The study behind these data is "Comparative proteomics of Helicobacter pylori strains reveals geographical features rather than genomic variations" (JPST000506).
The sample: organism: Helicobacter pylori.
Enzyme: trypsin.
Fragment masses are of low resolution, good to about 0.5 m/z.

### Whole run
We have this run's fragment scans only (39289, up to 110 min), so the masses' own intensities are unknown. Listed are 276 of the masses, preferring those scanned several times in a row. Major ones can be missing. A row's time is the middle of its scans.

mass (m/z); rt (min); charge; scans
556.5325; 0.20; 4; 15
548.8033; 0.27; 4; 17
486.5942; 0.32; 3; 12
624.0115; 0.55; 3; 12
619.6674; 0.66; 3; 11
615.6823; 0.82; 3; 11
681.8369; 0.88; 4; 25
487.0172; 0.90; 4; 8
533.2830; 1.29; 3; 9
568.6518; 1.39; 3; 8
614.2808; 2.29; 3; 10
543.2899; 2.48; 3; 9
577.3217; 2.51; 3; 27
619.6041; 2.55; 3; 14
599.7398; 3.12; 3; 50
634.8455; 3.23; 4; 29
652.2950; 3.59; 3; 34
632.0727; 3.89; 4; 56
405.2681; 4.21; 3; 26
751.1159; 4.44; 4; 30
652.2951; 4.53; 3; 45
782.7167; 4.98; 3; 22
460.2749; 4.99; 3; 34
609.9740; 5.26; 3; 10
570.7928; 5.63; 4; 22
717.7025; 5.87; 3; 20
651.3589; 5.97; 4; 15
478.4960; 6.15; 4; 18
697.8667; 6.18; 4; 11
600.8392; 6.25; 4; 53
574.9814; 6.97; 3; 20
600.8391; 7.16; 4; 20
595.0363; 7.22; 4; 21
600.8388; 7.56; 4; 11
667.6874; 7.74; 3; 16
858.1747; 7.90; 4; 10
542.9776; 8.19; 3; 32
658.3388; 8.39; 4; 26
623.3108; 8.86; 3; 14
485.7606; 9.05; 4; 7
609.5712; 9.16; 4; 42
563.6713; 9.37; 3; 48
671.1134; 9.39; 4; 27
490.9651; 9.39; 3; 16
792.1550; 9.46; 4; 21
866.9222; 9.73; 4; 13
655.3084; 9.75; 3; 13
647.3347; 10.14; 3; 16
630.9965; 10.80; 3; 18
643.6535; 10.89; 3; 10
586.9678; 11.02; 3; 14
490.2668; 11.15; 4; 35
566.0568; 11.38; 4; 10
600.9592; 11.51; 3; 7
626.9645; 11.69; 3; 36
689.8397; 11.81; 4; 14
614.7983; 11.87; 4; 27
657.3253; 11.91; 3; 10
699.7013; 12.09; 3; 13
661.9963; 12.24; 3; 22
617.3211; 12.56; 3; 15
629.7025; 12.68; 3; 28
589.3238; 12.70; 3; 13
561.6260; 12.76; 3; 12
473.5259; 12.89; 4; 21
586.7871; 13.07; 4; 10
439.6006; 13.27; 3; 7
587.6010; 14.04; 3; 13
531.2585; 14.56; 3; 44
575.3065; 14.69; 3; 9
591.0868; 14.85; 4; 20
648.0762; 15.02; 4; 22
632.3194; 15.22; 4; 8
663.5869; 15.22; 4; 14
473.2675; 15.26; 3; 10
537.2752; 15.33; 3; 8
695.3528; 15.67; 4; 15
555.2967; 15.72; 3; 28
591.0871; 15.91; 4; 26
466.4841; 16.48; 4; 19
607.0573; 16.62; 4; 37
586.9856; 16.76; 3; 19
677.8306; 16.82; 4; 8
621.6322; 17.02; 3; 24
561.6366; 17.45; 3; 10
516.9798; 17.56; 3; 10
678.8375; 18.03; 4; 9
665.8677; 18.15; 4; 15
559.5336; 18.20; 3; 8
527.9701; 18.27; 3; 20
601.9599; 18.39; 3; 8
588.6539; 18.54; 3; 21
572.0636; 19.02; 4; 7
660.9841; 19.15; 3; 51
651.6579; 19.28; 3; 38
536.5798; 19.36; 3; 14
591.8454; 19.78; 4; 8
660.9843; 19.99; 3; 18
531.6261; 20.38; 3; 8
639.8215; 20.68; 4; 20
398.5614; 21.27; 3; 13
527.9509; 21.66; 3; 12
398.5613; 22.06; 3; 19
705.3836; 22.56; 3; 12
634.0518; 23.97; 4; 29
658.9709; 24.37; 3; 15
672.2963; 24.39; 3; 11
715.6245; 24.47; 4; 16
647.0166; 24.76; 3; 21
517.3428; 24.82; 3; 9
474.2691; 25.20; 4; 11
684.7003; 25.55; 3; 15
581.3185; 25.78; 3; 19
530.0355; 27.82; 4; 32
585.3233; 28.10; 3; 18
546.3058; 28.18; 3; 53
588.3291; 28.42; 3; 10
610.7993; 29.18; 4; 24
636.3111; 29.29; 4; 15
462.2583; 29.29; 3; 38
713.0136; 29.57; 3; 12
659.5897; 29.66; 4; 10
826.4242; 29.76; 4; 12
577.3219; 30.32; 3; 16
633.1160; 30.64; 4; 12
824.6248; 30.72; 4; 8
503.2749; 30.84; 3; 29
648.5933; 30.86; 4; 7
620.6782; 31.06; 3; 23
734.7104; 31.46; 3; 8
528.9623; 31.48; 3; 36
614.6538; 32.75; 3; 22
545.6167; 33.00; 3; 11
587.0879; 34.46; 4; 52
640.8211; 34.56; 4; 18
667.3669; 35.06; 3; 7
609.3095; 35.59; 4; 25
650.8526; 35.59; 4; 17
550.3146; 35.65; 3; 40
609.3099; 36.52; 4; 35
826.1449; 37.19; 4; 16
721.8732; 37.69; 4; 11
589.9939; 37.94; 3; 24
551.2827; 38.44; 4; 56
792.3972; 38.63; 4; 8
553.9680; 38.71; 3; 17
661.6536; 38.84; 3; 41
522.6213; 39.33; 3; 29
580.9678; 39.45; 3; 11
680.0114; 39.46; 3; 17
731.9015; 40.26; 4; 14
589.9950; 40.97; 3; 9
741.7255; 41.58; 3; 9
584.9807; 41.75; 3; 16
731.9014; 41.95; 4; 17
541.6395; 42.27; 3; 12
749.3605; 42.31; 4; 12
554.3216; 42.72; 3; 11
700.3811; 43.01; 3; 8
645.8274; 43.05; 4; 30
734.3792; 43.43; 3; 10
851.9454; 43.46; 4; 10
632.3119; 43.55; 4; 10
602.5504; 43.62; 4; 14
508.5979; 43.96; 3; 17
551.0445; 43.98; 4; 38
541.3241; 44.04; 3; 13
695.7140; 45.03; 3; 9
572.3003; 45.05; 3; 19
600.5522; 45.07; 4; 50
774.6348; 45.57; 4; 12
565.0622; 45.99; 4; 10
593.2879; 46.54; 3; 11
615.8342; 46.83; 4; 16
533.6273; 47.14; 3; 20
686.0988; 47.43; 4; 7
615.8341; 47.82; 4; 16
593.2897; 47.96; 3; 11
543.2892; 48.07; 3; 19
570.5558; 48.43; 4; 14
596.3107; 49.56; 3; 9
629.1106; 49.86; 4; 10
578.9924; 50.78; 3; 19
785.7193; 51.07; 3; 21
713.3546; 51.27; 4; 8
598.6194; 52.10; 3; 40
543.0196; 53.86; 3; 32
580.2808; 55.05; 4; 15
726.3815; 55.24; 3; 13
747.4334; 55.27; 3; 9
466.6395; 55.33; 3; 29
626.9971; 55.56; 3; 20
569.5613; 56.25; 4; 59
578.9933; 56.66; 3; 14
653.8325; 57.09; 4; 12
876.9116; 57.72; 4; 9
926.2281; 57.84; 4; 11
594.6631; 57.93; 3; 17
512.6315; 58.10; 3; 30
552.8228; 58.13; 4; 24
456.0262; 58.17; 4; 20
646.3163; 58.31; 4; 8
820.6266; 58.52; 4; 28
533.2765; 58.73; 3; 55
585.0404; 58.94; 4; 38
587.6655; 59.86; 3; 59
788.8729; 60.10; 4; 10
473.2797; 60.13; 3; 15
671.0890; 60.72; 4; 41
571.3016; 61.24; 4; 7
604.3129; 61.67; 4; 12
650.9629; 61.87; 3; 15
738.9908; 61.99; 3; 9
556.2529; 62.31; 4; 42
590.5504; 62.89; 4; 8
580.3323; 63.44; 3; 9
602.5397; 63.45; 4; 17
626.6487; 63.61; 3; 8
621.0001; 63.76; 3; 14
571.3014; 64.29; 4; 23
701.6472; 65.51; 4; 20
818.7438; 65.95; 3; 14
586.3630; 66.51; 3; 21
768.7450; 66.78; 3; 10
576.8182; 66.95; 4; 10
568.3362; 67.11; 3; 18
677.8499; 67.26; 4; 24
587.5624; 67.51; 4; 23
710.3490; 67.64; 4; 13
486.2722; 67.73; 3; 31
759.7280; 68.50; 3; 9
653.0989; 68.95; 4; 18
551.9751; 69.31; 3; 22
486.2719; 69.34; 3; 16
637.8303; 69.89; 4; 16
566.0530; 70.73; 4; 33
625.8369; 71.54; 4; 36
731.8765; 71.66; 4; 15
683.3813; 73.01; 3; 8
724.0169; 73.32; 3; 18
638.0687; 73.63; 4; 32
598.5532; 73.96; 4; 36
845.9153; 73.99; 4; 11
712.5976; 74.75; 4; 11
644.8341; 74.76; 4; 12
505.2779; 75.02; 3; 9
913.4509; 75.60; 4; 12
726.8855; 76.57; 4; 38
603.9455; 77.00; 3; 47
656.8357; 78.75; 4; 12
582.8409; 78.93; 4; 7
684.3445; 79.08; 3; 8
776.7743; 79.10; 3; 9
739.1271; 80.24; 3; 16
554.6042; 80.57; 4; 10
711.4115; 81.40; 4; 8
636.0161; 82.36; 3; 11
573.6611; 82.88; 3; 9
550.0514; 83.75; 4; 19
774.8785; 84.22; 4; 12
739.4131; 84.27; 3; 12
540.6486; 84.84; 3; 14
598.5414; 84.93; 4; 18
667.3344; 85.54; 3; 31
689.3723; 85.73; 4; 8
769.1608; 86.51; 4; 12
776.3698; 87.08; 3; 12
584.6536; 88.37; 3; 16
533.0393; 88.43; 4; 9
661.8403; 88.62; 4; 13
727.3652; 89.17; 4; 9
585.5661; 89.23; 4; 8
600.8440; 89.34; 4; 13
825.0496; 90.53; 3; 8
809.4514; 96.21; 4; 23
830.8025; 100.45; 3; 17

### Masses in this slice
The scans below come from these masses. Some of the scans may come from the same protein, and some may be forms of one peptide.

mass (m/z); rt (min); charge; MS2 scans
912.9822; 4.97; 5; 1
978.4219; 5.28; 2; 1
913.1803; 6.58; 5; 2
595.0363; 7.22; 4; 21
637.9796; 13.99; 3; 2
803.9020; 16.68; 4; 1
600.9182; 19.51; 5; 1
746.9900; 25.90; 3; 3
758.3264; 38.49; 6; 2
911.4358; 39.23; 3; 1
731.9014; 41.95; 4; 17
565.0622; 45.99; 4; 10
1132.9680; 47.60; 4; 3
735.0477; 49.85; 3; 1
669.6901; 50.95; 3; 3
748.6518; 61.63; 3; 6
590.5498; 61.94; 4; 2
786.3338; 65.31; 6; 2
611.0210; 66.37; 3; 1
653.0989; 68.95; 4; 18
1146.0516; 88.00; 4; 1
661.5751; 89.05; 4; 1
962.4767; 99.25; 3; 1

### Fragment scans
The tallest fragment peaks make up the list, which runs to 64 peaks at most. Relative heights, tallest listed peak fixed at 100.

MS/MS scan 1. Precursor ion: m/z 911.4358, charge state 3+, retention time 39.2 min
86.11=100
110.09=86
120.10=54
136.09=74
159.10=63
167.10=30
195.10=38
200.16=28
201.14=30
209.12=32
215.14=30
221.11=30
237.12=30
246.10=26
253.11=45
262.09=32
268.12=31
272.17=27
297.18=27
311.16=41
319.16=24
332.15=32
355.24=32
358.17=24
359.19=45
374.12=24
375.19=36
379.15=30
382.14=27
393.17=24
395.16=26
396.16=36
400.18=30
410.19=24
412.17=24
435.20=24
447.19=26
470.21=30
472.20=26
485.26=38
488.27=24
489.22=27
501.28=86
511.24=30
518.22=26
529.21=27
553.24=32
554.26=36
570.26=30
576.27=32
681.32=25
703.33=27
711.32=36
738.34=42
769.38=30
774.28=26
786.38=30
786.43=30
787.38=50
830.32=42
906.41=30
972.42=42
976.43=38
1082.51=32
Fragment annotation:
262.09 → y2 +DK
554.26 → y4 +EY
1082.51 → y9
221.11 → b2 +GY
435.20 → b4 +DV
774.28 → b7 +LLL
976.43 → b9 +SD
703.33 → b13^2+
86.11 → immonium L/I
120.10 → immonium F
136.09 → immonium Y
Proposed peptide: GYDVLLLSDEIDAFVMPSVNEYDK [0.55]; another sequence or form [0.45]

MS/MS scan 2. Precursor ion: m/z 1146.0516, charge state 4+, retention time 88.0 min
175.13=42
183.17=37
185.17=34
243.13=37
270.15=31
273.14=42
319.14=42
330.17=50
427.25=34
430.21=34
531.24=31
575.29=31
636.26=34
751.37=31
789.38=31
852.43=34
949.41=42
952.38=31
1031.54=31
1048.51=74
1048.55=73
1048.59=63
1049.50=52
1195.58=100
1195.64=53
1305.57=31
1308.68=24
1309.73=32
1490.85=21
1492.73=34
Fragment annotation:
175.13 → y1 +R
273.14 → b5^2+
330.17 → b6^2+ +N
952.38 → b17^2+
430.21 → b4 or b8^2+
Proposed peptide: SKITDNAENDILEC(cam)TQAQASLC(cam)EEVIKNHPESYFWFHR selected as M+1 [0.25]; YIEIQPDIDIMDSVEYLAQNEVEEFATNVSKFTEAIFNR [0.05]; another sequence or form [0.70]
The fragments do not clearly separate these candidates.

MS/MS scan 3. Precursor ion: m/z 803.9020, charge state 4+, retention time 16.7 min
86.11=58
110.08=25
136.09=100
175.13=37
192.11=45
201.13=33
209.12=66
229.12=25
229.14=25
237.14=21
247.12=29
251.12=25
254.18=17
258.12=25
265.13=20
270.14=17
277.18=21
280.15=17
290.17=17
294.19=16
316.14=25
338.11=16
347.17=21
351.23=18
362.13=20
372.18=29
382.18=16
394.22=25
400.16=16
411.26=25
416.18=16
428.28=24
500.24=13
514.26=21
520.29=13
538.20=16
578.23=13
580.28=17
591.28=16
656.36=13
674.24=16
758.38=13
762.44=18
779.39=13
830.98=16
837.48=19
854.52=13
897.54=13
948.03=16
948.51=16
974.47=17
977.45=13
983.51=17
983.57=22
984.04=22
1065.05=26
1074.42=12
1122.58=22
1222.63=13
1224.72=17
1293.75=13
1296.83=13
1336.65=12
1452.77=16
Fragment annotation:
175.13 → y1 +R
428.28 → y3 +PR
897.54 → y7
1224.72 → y10 +TLL
1452.77 → y12 +VE
762.44 → y13^2+ +A
830.98 → y14^2+ +H
578.23 → y15^3+ +A
948.03 → y16^2+ +Y
984.04 → y17^2+ +A
656.36 → y17^3+
1065.05 → y18^2+ +Y
1122.58 → y19^2+ +N
1222.63 → y21^2+ +SN
229.12 → b2 +LD
580.28 → b5 +YTS
411.26 → y3-17
201.13 → a2
86.11 → immonium L/I
110.08 → immonium H
136.09 → immonium Y
Proposed peptide: LDYTSSTSNNYAYAHAVETLLNLEIPRR selected as M+1 [0.65]; LDYTSSTSNN(deam)YAYAHAVETLLNLEIPRR [0.25]; LDYTSSTSN(deam)NYAYAHAVETLLNLEIPRR [0.05]
The extra dalton could be deamidation or an isotope peak.

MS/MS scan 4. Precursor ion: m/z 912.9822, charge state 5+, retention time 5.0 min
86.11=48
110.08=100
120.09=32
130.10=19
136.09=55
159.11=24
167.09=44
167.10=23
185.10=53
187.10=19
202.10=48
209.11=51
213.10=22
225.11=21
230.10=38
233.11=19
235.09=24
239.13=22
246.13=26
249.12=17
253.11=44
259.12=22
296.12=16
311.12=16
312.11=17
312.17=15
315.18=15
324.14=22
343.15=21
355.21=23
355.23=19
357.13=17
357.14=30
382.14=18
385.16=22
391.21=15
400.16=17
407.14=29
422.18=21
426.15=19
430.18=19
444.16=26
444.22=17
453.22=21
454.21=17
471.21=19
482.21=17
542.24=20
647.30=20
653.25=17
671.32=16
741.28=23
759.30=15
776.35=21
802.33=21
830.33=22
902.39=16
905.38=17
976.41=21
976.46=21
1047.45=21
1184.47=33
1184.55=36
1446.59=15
Fragment annotation:
355.21 → y3 +HAK
647.30 → y5 +YE
324.14 → y5^2+
905.38 → y7 +EE
453.22 → y7^2+
976.46 → y8 +A
1047.45 → y9 +A
1184.55 → y10 +H
1446.59 → y12 +FD
130.10 → y1-17
357.14 → b3-18
444.16 → b4-18
233.11 → a2
759.30 → b7-17 or y6-17
776.35 → y6 or b7
86.11 → immonium L/I
110.08 → immonium H
120.09 → immonium F
136.09 → immonium Y
159.11 → immonium W
Proposed peptide: EMNSSNLYM(ox)SMSSWC(cam)YTHSLDGSGLFLFDHAAEEYEHAK [0.25]; EMNSSNLYMSM(ox)SSWC(cam)YTHSLDGSGLFLFDHAAEEYEHAK [0.20]; EM(ox)NSSNLYMSMSSWC(cam)YTHSLDGSGLFLFDHAAEEYEHAK [0.15]; another sequence or form [0.40]
The doubt is over which residue is modified.

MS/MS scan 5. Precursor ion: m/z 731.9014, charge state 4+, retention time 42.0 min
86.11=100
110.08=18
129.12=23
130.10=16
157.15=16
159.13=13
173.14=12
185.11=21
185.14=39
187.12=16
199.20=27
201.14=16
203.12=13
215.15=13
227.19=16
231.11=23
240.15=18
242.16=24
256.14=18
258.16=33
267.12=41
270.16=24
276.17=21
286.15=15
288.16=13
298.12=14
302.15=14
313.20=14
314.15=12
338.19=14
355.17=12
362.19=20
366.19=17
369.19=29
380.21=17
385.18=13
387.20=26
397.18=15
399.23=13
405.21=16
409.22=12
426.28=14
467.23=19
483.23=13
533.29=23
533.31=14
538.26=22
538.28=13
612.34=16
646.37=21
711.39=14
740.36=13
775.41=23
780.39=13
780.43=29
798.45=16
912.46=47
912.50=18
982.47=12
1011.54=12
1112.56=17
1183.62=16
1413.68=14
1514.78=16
Fragment annotation: no ion series assigned
Proposed peptide: no confident match

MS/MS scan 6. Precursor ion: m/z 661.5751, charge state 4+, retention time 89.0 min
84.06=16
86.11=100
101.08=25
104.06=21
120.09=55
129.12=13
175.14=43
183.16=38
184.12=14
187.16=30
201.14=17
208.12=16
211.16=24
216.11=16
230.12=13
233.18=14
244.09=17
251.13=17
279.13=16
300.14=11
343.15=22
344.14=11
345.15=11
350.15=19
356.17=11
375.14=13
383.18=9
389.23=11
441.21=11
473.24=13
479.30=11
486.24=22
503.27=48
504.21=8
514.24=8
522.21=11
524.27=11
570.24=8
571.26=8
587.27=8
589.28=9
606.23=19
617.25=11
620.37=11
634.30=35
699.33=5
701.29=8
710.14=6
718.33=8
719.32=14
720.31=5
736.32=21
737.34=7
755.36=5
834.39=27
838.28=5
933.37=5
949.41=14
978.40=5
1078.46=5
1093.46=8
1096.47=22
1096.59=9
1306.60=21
Fragment annotation:
175.14 → y1 +R
389.23 → y3 +VD
503.27 → y4 +N
634.30 → y5 +M
834.39 → y7 +SL
949.41 → y8 +D
1096.47 → y9 +F
1306.60 → y11 +PI
1093.46 → y18^2+
589.28 → b5
736.32 → b6 +F
486.24 → y4-17
617.25 → y5-17
1078.46 → y9-18
441.21 → b4-17
571.26 → b5-18
719.32 → b6-17
187.16 → a2
86.11 → immonium L/I
104.06 → immonium M
120.09 → immonium F
504.21 → y4 13C
720.31 → b6-17 13C
737.34 → b6 13C
Proposed peptide: ITNEMFIQMTKPIFDSLMNVDR [0.85]; another sequence or form [0.15]

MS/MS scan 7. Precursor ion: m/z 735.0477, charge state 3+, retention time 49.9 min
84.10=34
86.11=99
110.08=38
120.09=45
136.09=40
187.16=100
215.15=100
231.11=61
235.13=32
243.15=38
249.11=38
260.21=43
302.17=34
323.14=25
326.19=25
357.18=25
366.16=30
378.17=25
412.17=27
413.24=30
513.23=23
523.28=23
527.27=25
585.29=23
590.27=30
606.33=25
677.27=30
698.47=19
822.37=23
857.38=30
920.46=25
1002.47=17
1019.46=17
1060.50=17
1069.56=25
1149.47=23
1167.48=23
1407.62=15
Fragment annotation: no ion series assigned
Proposed peptide: no reliable match

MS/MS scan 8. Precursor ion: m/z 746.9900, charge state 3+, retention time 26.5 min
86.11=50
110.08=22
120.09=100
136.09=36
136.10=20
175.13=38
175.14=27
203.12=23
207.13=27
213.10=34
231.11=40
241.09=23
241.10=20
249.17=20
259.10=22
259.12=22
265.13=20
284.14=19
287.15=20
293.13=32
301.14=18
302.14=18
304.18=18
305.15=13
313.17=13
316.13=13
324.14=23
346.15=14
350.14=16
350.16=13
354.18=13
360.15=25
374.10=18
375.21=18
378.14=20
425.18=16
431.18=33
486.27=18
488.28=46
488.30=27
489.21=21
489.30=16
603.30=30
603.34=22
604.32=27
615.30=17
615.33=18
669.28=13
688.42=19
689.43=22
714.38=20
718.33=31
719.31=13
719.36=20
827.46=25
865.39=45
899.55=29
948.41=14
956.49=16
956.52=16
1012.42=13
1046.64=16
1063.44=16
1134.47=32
Fragment annotation:
175.13 → y1 +R
304.18 → y2 +E
375.21 → y3 +A
488.28 → y4 +L
603.30 → y5 +D
718.33 → y6 +D
865.39 → y7 +F
1012.42 → y8 +M(ox)
302.14 → b3 +ATE
431.18 → b4 +E
287.15 → y2-17
284.14 → b3-18
86.11 → immonium L/I
120.09 → immonium F
136.09 → immonium Y
719.31 → y6 13C
Proposed peptide: ATEEIYEGFADM(ox)FDDLAER selected as M+1 [0.90]

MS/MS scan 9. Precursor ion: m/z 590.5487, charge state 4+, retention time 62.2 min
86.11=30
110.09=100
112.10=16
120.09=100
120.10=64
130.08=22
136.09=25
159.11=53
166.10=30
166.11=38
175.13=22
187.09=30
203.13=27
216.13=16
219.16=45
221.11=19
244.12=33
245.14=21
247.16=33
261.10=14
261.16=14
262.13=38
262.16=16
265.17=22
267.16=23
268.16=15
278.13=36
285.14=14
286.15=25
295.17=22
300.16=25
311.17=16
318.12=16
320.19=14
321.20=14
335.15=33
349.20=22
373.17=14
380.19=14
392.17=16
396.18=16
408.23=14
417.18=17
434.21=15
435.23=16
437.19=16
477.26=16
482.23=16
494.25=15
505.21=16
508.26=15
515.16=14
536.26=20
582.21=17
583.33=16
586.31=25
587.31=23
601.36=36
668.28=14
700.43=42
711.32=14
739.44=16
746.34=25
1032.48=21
Fragment annotation:
408.23 → y3 +NFK
335.15 → y5^2+ +FN
435.23 → y7^2+ +SI
700.43 → y12^2+
187.09 → b2 +DA
300.16 → b3 +L
746.34 → b13^2+
130.08 → y1-17
505.21 → y4-17
159.11 → a2
586.31 → precursor-18^4+
86.11 → immonium L/I
120.09 → immonium F
136.09 → immonium Y
Proposed peptide: DALIQYQKDTQVSSIFNNFK [0.75]; another sequence or form [0.25]

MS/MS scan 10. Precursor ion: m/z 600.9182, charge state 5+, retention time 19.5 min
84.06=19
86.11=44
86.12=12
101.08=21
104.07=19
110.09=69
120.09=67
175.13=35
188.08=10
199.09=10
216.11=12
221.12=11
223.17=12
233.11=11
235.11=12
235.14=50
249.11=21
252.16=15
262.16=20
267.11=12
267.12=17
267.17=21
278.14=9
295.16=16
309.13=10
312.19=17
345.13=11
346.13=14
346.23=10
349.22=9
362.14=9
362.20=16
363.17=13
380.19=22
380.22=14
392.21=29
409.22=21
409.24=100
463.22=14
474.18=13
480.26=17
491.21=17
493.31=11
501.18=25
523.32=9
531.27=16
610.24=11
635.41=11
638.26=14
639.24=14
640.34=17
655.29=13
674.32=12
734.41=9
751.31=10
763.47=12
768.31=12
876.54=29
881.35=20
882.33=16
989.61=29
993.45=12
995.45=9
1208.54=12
Fragment annotation:
175.13 → y1 +R
312.19 → y2 +H
409.24 → y3 +P
635.41 → y5 +IL
763.47 → y6 +Q
876.54 → y7 +L
989.61 → y8 +I
640.34 → b5
768.31 → b6 +Q
995.45 → b8 +NL
295.16 → y2-17
392.21 → y3-17
751.31 → b6-17
734.41 → b12-18^2+
233.11 → a2
86.11 → immonium L/I
104.07 → immonium M
110.09 → immonium H
120.09 → immonium F
Proposed peptide: MEQNHQNLQSQFFIEHILQILPHR [0.90]

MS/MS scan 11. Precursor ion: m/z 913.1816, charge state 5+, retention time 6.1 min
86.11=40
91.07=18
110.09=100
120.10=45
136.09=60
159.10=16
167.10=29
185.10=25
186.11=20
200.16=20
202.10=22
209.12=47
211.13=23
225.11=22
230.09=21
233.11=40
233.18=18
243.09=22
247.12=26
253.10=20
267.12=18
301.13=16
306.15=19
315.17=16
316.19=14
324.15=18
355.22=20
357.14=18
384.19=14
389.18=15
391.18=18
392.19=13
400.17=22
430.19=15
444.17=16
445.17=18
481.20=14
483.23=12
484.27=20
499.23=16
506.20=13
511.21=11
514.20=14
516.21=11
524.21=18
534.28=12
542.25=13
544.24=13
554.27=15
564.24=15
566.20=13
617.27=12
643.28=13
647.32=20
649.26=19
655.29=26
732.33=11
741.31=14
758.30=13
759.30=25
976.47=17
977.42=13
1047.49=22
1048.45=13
Fragment annotation:
355.22 → y3 +HAK
484.27 → y4 +E
647.32 → y5 +Y
976.47 → y8 +AEE
1047.49 → y9 +A
200.16 → y2-18
357.14 → b3-18
444.17 → b4-18
445.17 → b4-17
233.11 → a2
243.09 → b2-18 or y4^2+
758.30 → b7-18 or y6-18
759.30 → b7-17 or y6-17
86.11 → immonium L/I
110.09 → immonium H
120.10 → immonium F
136.09 → immonium Y
159.10 → immonium W
977.42 → y8 13C
1048.45 → y9 13C
Proposed peptide: EMNSSNLYM(ox)SMSSWC(cam)YTHSLDGSGLFLFDHAAEEYEHAK selected as M+1 [0.30]; EMNSSNLYMSM(ox)SSWC(cam)YTHSLDGSGLFLFDHAAEEYEHAK selected as M+1 [0.20]; another sequence or form [0.50]
The doubt is over which residue is modified.

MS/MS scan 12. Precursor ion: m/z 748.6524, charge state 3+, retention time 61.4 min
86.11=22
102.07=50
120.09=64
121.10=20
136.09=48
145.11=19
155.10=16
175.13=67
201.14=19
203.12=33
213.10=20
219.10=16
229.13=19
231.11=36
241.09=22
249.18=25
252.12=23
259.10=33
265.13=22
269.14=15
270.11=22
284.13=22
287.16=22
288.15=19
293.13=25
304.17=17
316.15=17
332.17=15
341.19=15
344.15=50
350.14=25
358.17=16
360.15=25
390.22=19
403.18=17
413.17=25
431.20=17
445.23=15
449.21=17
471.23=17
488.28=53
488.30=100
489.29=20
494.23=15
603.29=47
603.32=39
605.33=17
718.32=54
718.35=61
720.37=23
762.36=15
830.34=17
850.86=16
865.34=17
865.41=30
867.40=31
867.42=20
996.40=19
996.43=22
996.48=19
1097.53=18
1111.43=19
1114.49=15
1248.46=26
Fragment annotation:
175.13 → y1 +R
304.17 → y2 +E
488.30 → y4 +LA
603.29 → y5 +D
718.35 → y6 +D
865.41 → y7 +F
996.43 → y8 +M
1111.43 → y9 +D
850.86 → y14^2+
431.20 → b4
1248.46 → b11
287.16 → y2-17
358.17 → y3-17
471.23 → y4-17
155.10 → b2-18
284.13 → b3-18
413.17 → b4-18
145.11 → a2
403.18 → a4
830.34 → a7
86.11 → immonium L/I
120.09 → immonium F
136.09 → immonium Y
489.29 → y4 13C
Proposed peptide: ATEEIYEGFADMFDDLAER with a sodium ion in place of a proton (+21.982 Da); the site is not settled [0.90]

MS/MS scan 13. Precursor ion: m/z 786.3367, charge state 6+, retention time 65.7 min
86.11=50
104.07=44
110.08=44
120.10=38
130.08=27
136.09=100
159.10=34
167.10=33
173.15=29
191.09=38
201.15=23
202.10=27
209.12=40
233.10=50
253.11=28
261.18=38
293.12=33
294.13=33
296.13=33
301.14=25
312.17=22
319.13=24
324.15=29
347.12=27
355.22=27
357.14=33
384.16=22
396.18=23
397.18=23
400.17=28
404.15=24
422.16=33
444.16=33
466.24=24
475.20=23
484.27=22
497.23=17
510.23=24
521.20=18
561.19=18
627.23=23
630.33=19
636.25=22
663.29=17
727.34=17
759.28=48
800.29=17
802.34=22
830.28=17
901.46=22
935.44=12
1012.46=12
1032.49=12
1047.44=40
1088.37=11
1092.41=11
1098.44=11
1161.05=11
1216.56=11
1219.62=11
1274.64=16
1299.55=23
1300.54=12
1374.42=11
Fragment annotation:
627.23 → y5
1299.55 → y11
1047.44 → y19^2+
521.20 → b4
1032.49 → b8
759.28 → b12^2+
130.08 → y1-17
86.11 → immonium L/I
110.08 → immonium H
120.10 → immonium F
136.09 → immonium Y
1300.54 → y11 13C
Proposed peptide: C(cam)VFNQNIRQDIKNYYSQQC(cam)C(cam)TM(ox)C(cam)GASGNSENTQIEVDHK [0.60]; another sequence or form [0.40]

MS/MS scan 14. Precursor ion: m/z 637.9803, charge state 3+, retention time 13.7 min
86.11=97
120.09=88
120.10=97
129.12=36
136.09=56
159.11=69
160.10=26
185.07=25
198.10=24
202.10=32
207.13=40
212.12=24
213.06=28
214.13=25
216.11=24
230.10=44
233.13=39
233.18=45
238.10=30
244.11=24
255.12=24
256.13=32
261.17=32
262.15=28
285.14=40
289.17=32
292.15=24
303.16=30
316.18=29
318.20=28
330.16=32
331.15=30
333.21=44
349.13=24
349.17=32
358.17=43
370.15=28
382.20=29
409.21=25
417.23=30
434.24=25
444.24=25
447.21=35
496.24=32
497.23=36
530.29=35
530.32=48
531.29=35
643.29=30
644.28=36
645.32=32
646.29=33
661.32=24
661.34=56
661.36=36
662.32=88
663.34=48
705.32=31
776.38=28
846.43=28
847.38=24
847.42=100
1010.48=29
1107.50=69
Fragment annotation:
289.17 → y2 +NR
417.23 → y3 +Q
530.32 → y4 +L
661.34 → y5 +M
847.42 → y6 +W
1010.48 → y7 +Y
1107.50 → y8 +P
202.10 → b2 +NS
349.17 → b3 +F
705.32 → b6 +LQD
643.29 → y5-18
846.43 → y13-18^2+
185.07 → b2-17
444.24 → b4-18
434.24 → a4
86.11 → immonium L/I
120.10 → immonium F
136.09 → immonium Y
159.11 → immonium W
Proposed peptide: NSFLQDVPYWMLQNR selected as M+1 [0.90]; AFVRAC(cam)EC(cam)VIDFSLPK [0.05]
The fragments do not clearly separate these candidates.

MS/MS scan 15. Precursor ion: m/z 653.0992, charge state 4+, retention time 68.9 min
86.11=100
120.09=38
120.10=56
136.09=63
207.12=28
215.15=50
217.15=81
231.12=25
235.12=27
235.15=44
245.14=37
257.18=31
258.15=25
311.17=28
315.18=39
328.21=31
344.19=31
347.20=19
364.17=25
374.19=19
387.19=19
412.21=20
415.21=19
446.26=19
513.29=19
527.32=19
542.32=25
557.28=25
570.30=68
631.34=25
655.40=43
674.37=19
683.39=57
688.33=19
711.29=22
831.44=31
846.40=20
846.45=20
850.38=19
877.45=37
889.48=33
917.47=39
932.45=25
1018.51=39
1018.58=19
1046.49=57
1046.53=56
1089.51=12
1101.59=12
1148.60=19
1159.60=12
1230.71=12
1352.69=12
Fragment annotation: no ion series assigned
Proposed peptide: no peptide assigned

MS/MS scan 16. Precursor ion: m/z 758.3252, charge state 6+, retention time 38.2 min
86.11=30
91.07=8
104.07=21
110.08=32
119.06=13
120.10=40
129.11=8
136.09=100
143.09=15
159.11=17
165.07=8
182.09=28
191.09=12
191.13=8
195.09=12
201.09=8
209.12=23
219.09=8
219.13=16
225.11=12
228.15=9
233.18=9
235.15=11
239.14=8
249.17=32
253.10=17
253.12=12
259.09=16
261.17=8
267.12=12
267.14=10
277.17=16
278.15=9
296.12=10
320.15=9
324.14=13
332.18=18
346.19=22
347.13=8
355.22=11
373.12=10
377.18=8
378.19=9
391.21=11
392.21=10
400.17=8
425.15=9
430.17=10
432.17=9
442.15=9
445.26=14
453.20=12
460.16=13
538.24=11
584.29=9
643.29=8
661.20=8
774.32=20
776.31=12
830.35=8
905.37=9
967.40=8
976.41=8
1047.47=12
Fragment annotation:
355.22 → y3 +HAK
776.31 → y6 +EYE
905.37 → y7 +E
453.20 → y7^2+
976.41 → y8 +A
1047.47 → y9 +A
277.17 → b2 +EM(ox)
391.21 → b3 +N
129.11 → y1-18
201.09 → y2-17
259.09 → b2-18
373.12 → b3-18
460.16 → b4-18
661.20 → b6-18
249.17 → a2
774.32 → b7-18 or y21^3+
86.11 → immonium L/I
104.07 → immonium M
110.08 → immonium H
120.10 → immonium F
136.09 → immonium Y
159.11 → immonium W
Proposed peptide: EM(ox)NSSNLYMSMSSWC(cam)YTHSLDGAGLFLFDHAAEEYEHAK [0.60]; another sequence or form [0.40]

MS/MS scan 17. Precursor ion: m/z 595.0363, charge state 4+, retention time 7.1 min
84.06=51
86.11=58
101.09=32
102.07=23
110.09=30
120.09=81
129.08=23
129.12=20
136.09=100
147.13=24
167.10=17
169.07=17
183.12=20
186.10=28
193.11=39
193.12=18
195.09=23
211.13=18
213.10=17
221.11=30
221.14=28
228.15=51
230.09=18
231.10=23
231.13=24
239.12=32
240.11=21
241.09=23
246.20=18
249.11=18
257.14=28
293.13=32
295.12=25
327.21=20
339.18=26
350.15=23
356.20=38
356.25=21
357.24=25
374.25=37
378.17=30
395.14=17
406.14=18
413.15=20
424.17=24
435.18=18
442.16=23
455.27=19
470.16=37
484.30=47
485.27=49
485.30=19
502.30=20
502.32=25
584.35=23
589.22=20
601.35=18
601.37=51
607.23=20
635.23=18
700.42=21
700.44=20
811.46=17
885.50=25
Fragment annotation:
147.13 → y1 +K
239.12 → b2 +TH
885.50 → b7
589.22 → b9^2+ +YK
129.08 → y1-18
221.11 → b2-18
455.27 → b4-18
584.35 → b5-17
211.13 → a2
601.35 → b5 or y10^2+
86.11 → immonium L/I
110.09 → immonium H
120.09 → immonium F
136.09 → immonium Y
Proposed peptide: THAYQQRYKAFDLTLFSC(cam)K [0.35]; another sequence or form [0.65]

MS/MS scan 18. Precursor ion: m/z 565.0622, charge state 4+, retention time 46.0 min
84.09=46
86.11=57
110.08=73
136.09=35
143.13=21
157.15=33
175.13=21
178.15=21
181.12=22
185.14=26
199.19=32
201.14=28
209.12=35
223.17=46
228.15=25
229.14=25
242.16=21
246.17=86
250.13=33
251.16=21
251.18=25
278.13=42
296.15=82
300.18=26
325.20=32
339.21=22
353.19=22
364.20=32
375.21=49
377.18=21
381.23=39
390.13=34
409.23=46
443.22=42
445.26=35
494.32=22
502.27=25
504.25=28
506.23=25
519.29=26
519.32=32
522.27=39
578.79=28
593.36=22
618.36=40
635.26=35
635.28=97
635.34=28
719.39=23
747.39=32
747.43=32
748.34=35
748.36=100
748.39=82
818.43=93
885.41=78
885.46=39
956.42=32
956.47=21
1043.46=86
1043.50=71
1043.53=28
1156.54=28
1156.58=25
Fragment annotation:
504.25 → y4
818.43 → y7 +KDA
748.36 → y13^2+
201.14 → b2 +SL
445.26 → b4 +ED
353.19 → b6^2+ +FL
1156.54 → b10
578.79 → b10^2+
635.28 → b11^2+ +L
86.11 → immonium L/I
110.08 → immonium H
Proposed peptide: SLEDFLGQEHLIGKDAPLFK [0.60]; SLEDFIGQEHLIGKDAPLFK [0.30]
These differ only by I and L, which have the same mass.

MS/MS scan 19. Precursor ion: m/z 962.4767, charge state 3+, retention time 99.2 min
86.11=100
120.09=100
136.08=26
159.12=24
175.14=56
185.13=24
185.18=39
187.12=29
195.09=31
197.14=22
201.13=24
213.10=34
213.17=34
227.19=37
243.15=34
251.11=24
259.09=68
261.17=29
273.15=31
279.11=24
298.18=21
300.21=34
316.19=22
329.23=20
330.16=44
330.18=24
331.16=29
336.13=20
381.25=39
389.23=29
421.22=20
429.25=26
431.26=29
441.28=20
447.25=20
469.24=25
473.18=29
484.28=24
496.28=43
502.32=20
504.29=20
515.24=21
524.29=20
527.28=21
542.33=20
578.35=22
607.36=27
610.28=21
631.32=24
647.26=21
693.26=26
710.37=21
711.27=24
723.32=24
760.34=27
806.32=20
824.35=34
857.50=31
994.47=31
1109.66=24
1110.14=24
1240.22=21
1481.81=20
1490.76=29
Fragment annotation:
175.14 → y1 +R
389.23 → y3 +VD
195.09 → y3^2+
502.32 → y4 +I
857.50 → y7 +LEI
429.25 → y7^2+
994.47 → y8 +H
647.26 → y11^2+ +GEL
1481.81 → y13 +GM
273.15 → y2-17
484.28 → y4-18
330.16 → b3-18
1240.22 → b23-18^2+
86.11 → immonium L/I
Proposed peptide: VM(ox)TQEETGQTLIGGMGELHLEIIVDR [0.85]; VMTQEETGQTLIGGM(ox)GELHLEIIVDR [0.05]
The doubt is over which residue is modified.

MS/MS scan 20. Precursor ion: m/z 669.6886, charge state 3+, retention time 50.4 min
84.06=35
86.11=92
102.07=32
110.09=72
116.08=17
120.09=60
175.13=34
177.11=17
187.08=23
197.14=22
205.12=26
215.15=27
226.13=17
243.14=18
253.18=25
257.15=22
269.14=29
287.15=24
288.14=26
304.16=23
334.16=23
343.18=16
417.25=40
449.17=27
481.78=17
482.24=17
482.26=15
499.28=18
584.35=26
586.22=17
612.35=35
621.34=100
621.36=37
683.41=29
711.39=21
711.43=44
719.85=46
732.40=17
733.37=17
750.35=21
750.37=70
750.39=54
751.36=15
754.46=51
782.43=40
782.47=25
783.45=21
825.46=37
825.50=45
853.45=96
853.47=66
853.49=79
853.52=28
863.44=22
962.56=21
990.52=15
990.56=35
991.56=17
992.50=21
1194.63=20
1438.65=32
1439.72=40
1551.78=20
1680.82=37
Fragment annotation:
754.46 → y7
612.35 → b6
711.43 → b7 +V
1438.65 → b14
719.85 → b14^2+
825.50 → b16^2+ +NP
243.14 → y2-17
621.34 → y6-18
683.41 → a7
584.35 → y11^2+ or a6
86.11 → immonium L/I
Proposed peptide: ISPANEVKTPTNDANPPLK selected as M+1 [0.20]; VDQQYVLNKQGIANNFR [0.15]; another sequence or form [0.65]
The fragments do not clearly separate these candidates.

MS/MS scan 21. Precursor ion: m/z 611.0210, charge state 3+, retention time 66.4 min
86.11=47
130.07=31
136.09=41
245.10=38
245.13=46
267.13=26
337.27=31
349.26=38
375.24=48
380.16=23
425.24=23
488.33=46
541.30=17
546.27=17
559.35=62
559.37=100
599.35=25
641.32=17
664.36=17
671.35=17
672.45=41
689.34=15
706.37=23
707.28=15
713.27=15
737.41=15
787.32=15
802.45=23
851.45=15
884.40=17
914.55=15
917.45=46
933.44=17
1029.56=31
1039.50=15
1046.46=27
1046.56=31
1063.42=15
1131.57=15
Fragment annotation: no ion series assigned
Proposed peptide: unknown

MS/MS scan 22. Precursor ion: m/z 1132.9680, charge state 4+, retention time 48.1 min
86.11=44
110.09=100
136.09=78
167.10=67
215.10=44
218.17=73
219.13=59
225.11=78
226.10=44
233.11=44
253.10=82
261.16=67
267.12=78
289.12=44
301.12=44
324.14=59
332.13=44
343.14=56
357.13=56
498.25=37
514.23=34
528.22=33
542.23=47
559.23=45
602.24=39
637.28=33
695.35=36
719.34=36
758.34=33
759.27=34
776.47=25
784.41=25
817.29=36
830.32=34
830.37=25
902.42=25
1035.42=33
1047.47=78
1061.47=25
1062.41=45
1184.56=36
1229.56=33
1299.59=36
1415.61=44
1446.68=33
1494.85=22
Fragment annotation:
218.17 → y2 +AK
324.14 → y5^2+ +YEH
1047.47 → y9
1184.56 → y10 +H
1299.59 → y11 +D
1446.68 → y12 +F
1229.56 → y22^2+
261.16 → b2 +EM
357.13 → b3-18
233.11 → a2
758.34 → b7-18 or y6-18
776.47 → y6 or b7
86.11 → immonium L/I
110.09 → immonium H
136.09 → immonium Y
Proposed peptide: EMNSSNLYMSMSSWC(cam)YTHSLDGAGLFLFDHAAEEYEHAK [0.60]; another sequence or form [0.40]

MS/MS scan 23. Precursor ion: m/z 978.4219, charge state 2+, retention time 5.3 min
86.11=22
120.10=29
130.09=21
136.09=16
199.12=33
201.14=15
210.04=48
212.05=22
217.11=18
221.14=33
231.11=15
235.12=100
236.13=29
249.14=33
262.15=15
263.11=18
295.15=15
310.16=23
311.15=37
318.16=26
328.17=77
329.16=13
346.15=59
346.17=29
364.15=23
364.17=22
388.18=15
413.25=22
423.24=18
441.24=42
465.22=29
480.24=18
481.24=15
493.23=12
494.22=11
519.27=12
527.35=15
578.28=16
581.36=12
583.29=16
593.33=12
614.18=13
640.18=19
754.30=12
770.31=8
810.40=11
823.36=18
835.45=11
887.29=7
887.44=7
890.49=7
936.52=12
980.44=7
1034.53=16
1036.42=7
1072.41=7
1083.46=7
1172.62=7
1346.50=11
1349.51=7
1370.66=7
Fragment annotation:
235.12 → b2 +SF
364.15 → b3 +E
493.23 → b4 +E
1349.51 → b11
519.27 → y4-17
217.11 → b2-18
346.15 → b3-18
465.22 → a4
823.36 → b7 or y7
120.10 → immonium F
136.09 → immonium Y
Proposed peptide: SFEEC(cam)AVFYTDADFVR [0.55]; another sequence or form [0.45]

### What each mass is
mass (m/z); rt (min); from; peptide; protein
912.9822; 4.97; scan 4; EMNSSNLYM(ox)SMSSWC(cam)YTHSLDGSGLFLFDHAAEEYEHAK (only a guess); a variant or close relative of ftnA, if the peptide is right
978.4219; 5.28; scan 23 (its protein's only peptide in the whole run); SFEEC(cam)AVFYTDADFVR (uncertain); Uncharacterized protein (A0A438ZM07), if the peptide is right (rests on one peptide)
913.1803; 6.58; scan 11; EMNSSNLYM(ox)SMSSWC(cam)YTHSLDGSGLFLFDHAAEEYEHAK selected as M+1 (only a guess); a variant or close relative of ftnA, if the peptide is right
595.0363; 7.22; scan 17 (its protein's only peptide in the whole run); THAYQQRYKAFDLTLFSC(cam)K (only a guess); Uncharacterized protein (A0ABD7CCA2), if the peptide is right (rests on one peptide)
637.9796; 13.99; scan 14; NSFLQDVPYWMLQNR selected as M+1; hps
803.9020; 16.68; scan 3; LDYTSSTSNNYAYAHAVETLLNLEIPRR selected as M+1 (uncertain); nuoD
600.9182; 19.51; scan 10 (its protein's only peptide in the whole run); MEQNHQNLQSQFFIEHILQILPHR; a variant or close relative of fabZ (rests on one peptide)
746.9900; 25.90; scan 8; ATEEIYEGFADM(ox)FDDLAER selected as M+1; a variant or close relative of dps
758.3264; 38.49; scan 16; EM(ox)NSSNLYMSMSSWC(cam)YTHSLDGAGLFLFDHAAEEYEHAK (uncertain); ftnA, if the peptide is right
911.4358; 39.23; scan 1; GYDVLLLSDEIDAFVMPSVNEYDK (uncertain); a variant or close relative of htpG, if the peptide is right
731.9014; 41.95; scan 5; no label; -
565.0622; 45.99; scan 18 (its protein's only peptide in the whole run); SLEDFLGQEHLIGKDAPLFK (I or L uncertain); Replication-associated recombination protein A (A0ABD6QVH7) (rests on one peptide)
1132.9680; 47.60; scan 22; EMNSSNLYMSMSSWC(cam)YTHSLDGAGLFLFDHAAEEYEHAK (uncertain); ftnA, if the peptide is right
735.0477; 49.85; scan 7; no label; -
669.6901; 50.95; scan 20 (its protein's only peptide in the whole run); ISPANEVKTPTNDANPPLK selected as M+1 (only a guess); a variant or close relative of Competence protein (A0A1Q9JAE6), if the peptide is right (rests on one peptide)
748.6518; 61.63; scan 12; ATEEIYEGFADMFDDLAER, carrying a sodium ion in place of a proton (+21.982 Da) at an undetermined site; a variant or close relative of dps
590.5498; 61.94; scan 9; DALIQYQKDTQVSSIFNNFK (uncertain); a variant or close relative of site-specific DNA-methyltransferase (adenine-specific) (A0A7K1NZ49), if the peptide is right
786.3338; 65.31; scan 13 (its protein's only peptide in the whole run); C(cam)VFNQNIRQDIKNYYSQQC(cam)C(cam)TM(ox)C(cam)GASGNSENTQIEVDHK (uncertain); iceA, if the peptide is right (rests on one peptide)
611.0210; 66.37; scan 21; no label; -
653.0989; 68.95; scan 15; no label; -
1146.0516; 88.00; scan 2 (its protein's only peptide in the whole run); SKITDNAENDILEC(cam)TQAQASLC(cam)EEVIKNHPESYFWFHR selected as M+1 (only a guess); a variant or close relative of Lipid A biosynthesis lauroyl acyltransferase (A0ABD7CBL6), if the peptide is right (rests on one peptide)
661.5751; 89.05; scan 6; ITNEMFIQMTKPIFDSLMNVDR; -
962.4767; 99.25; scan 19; VM(ox)TQEETGQTLIGGMGELHLEIIVDR (site uncertain); fusA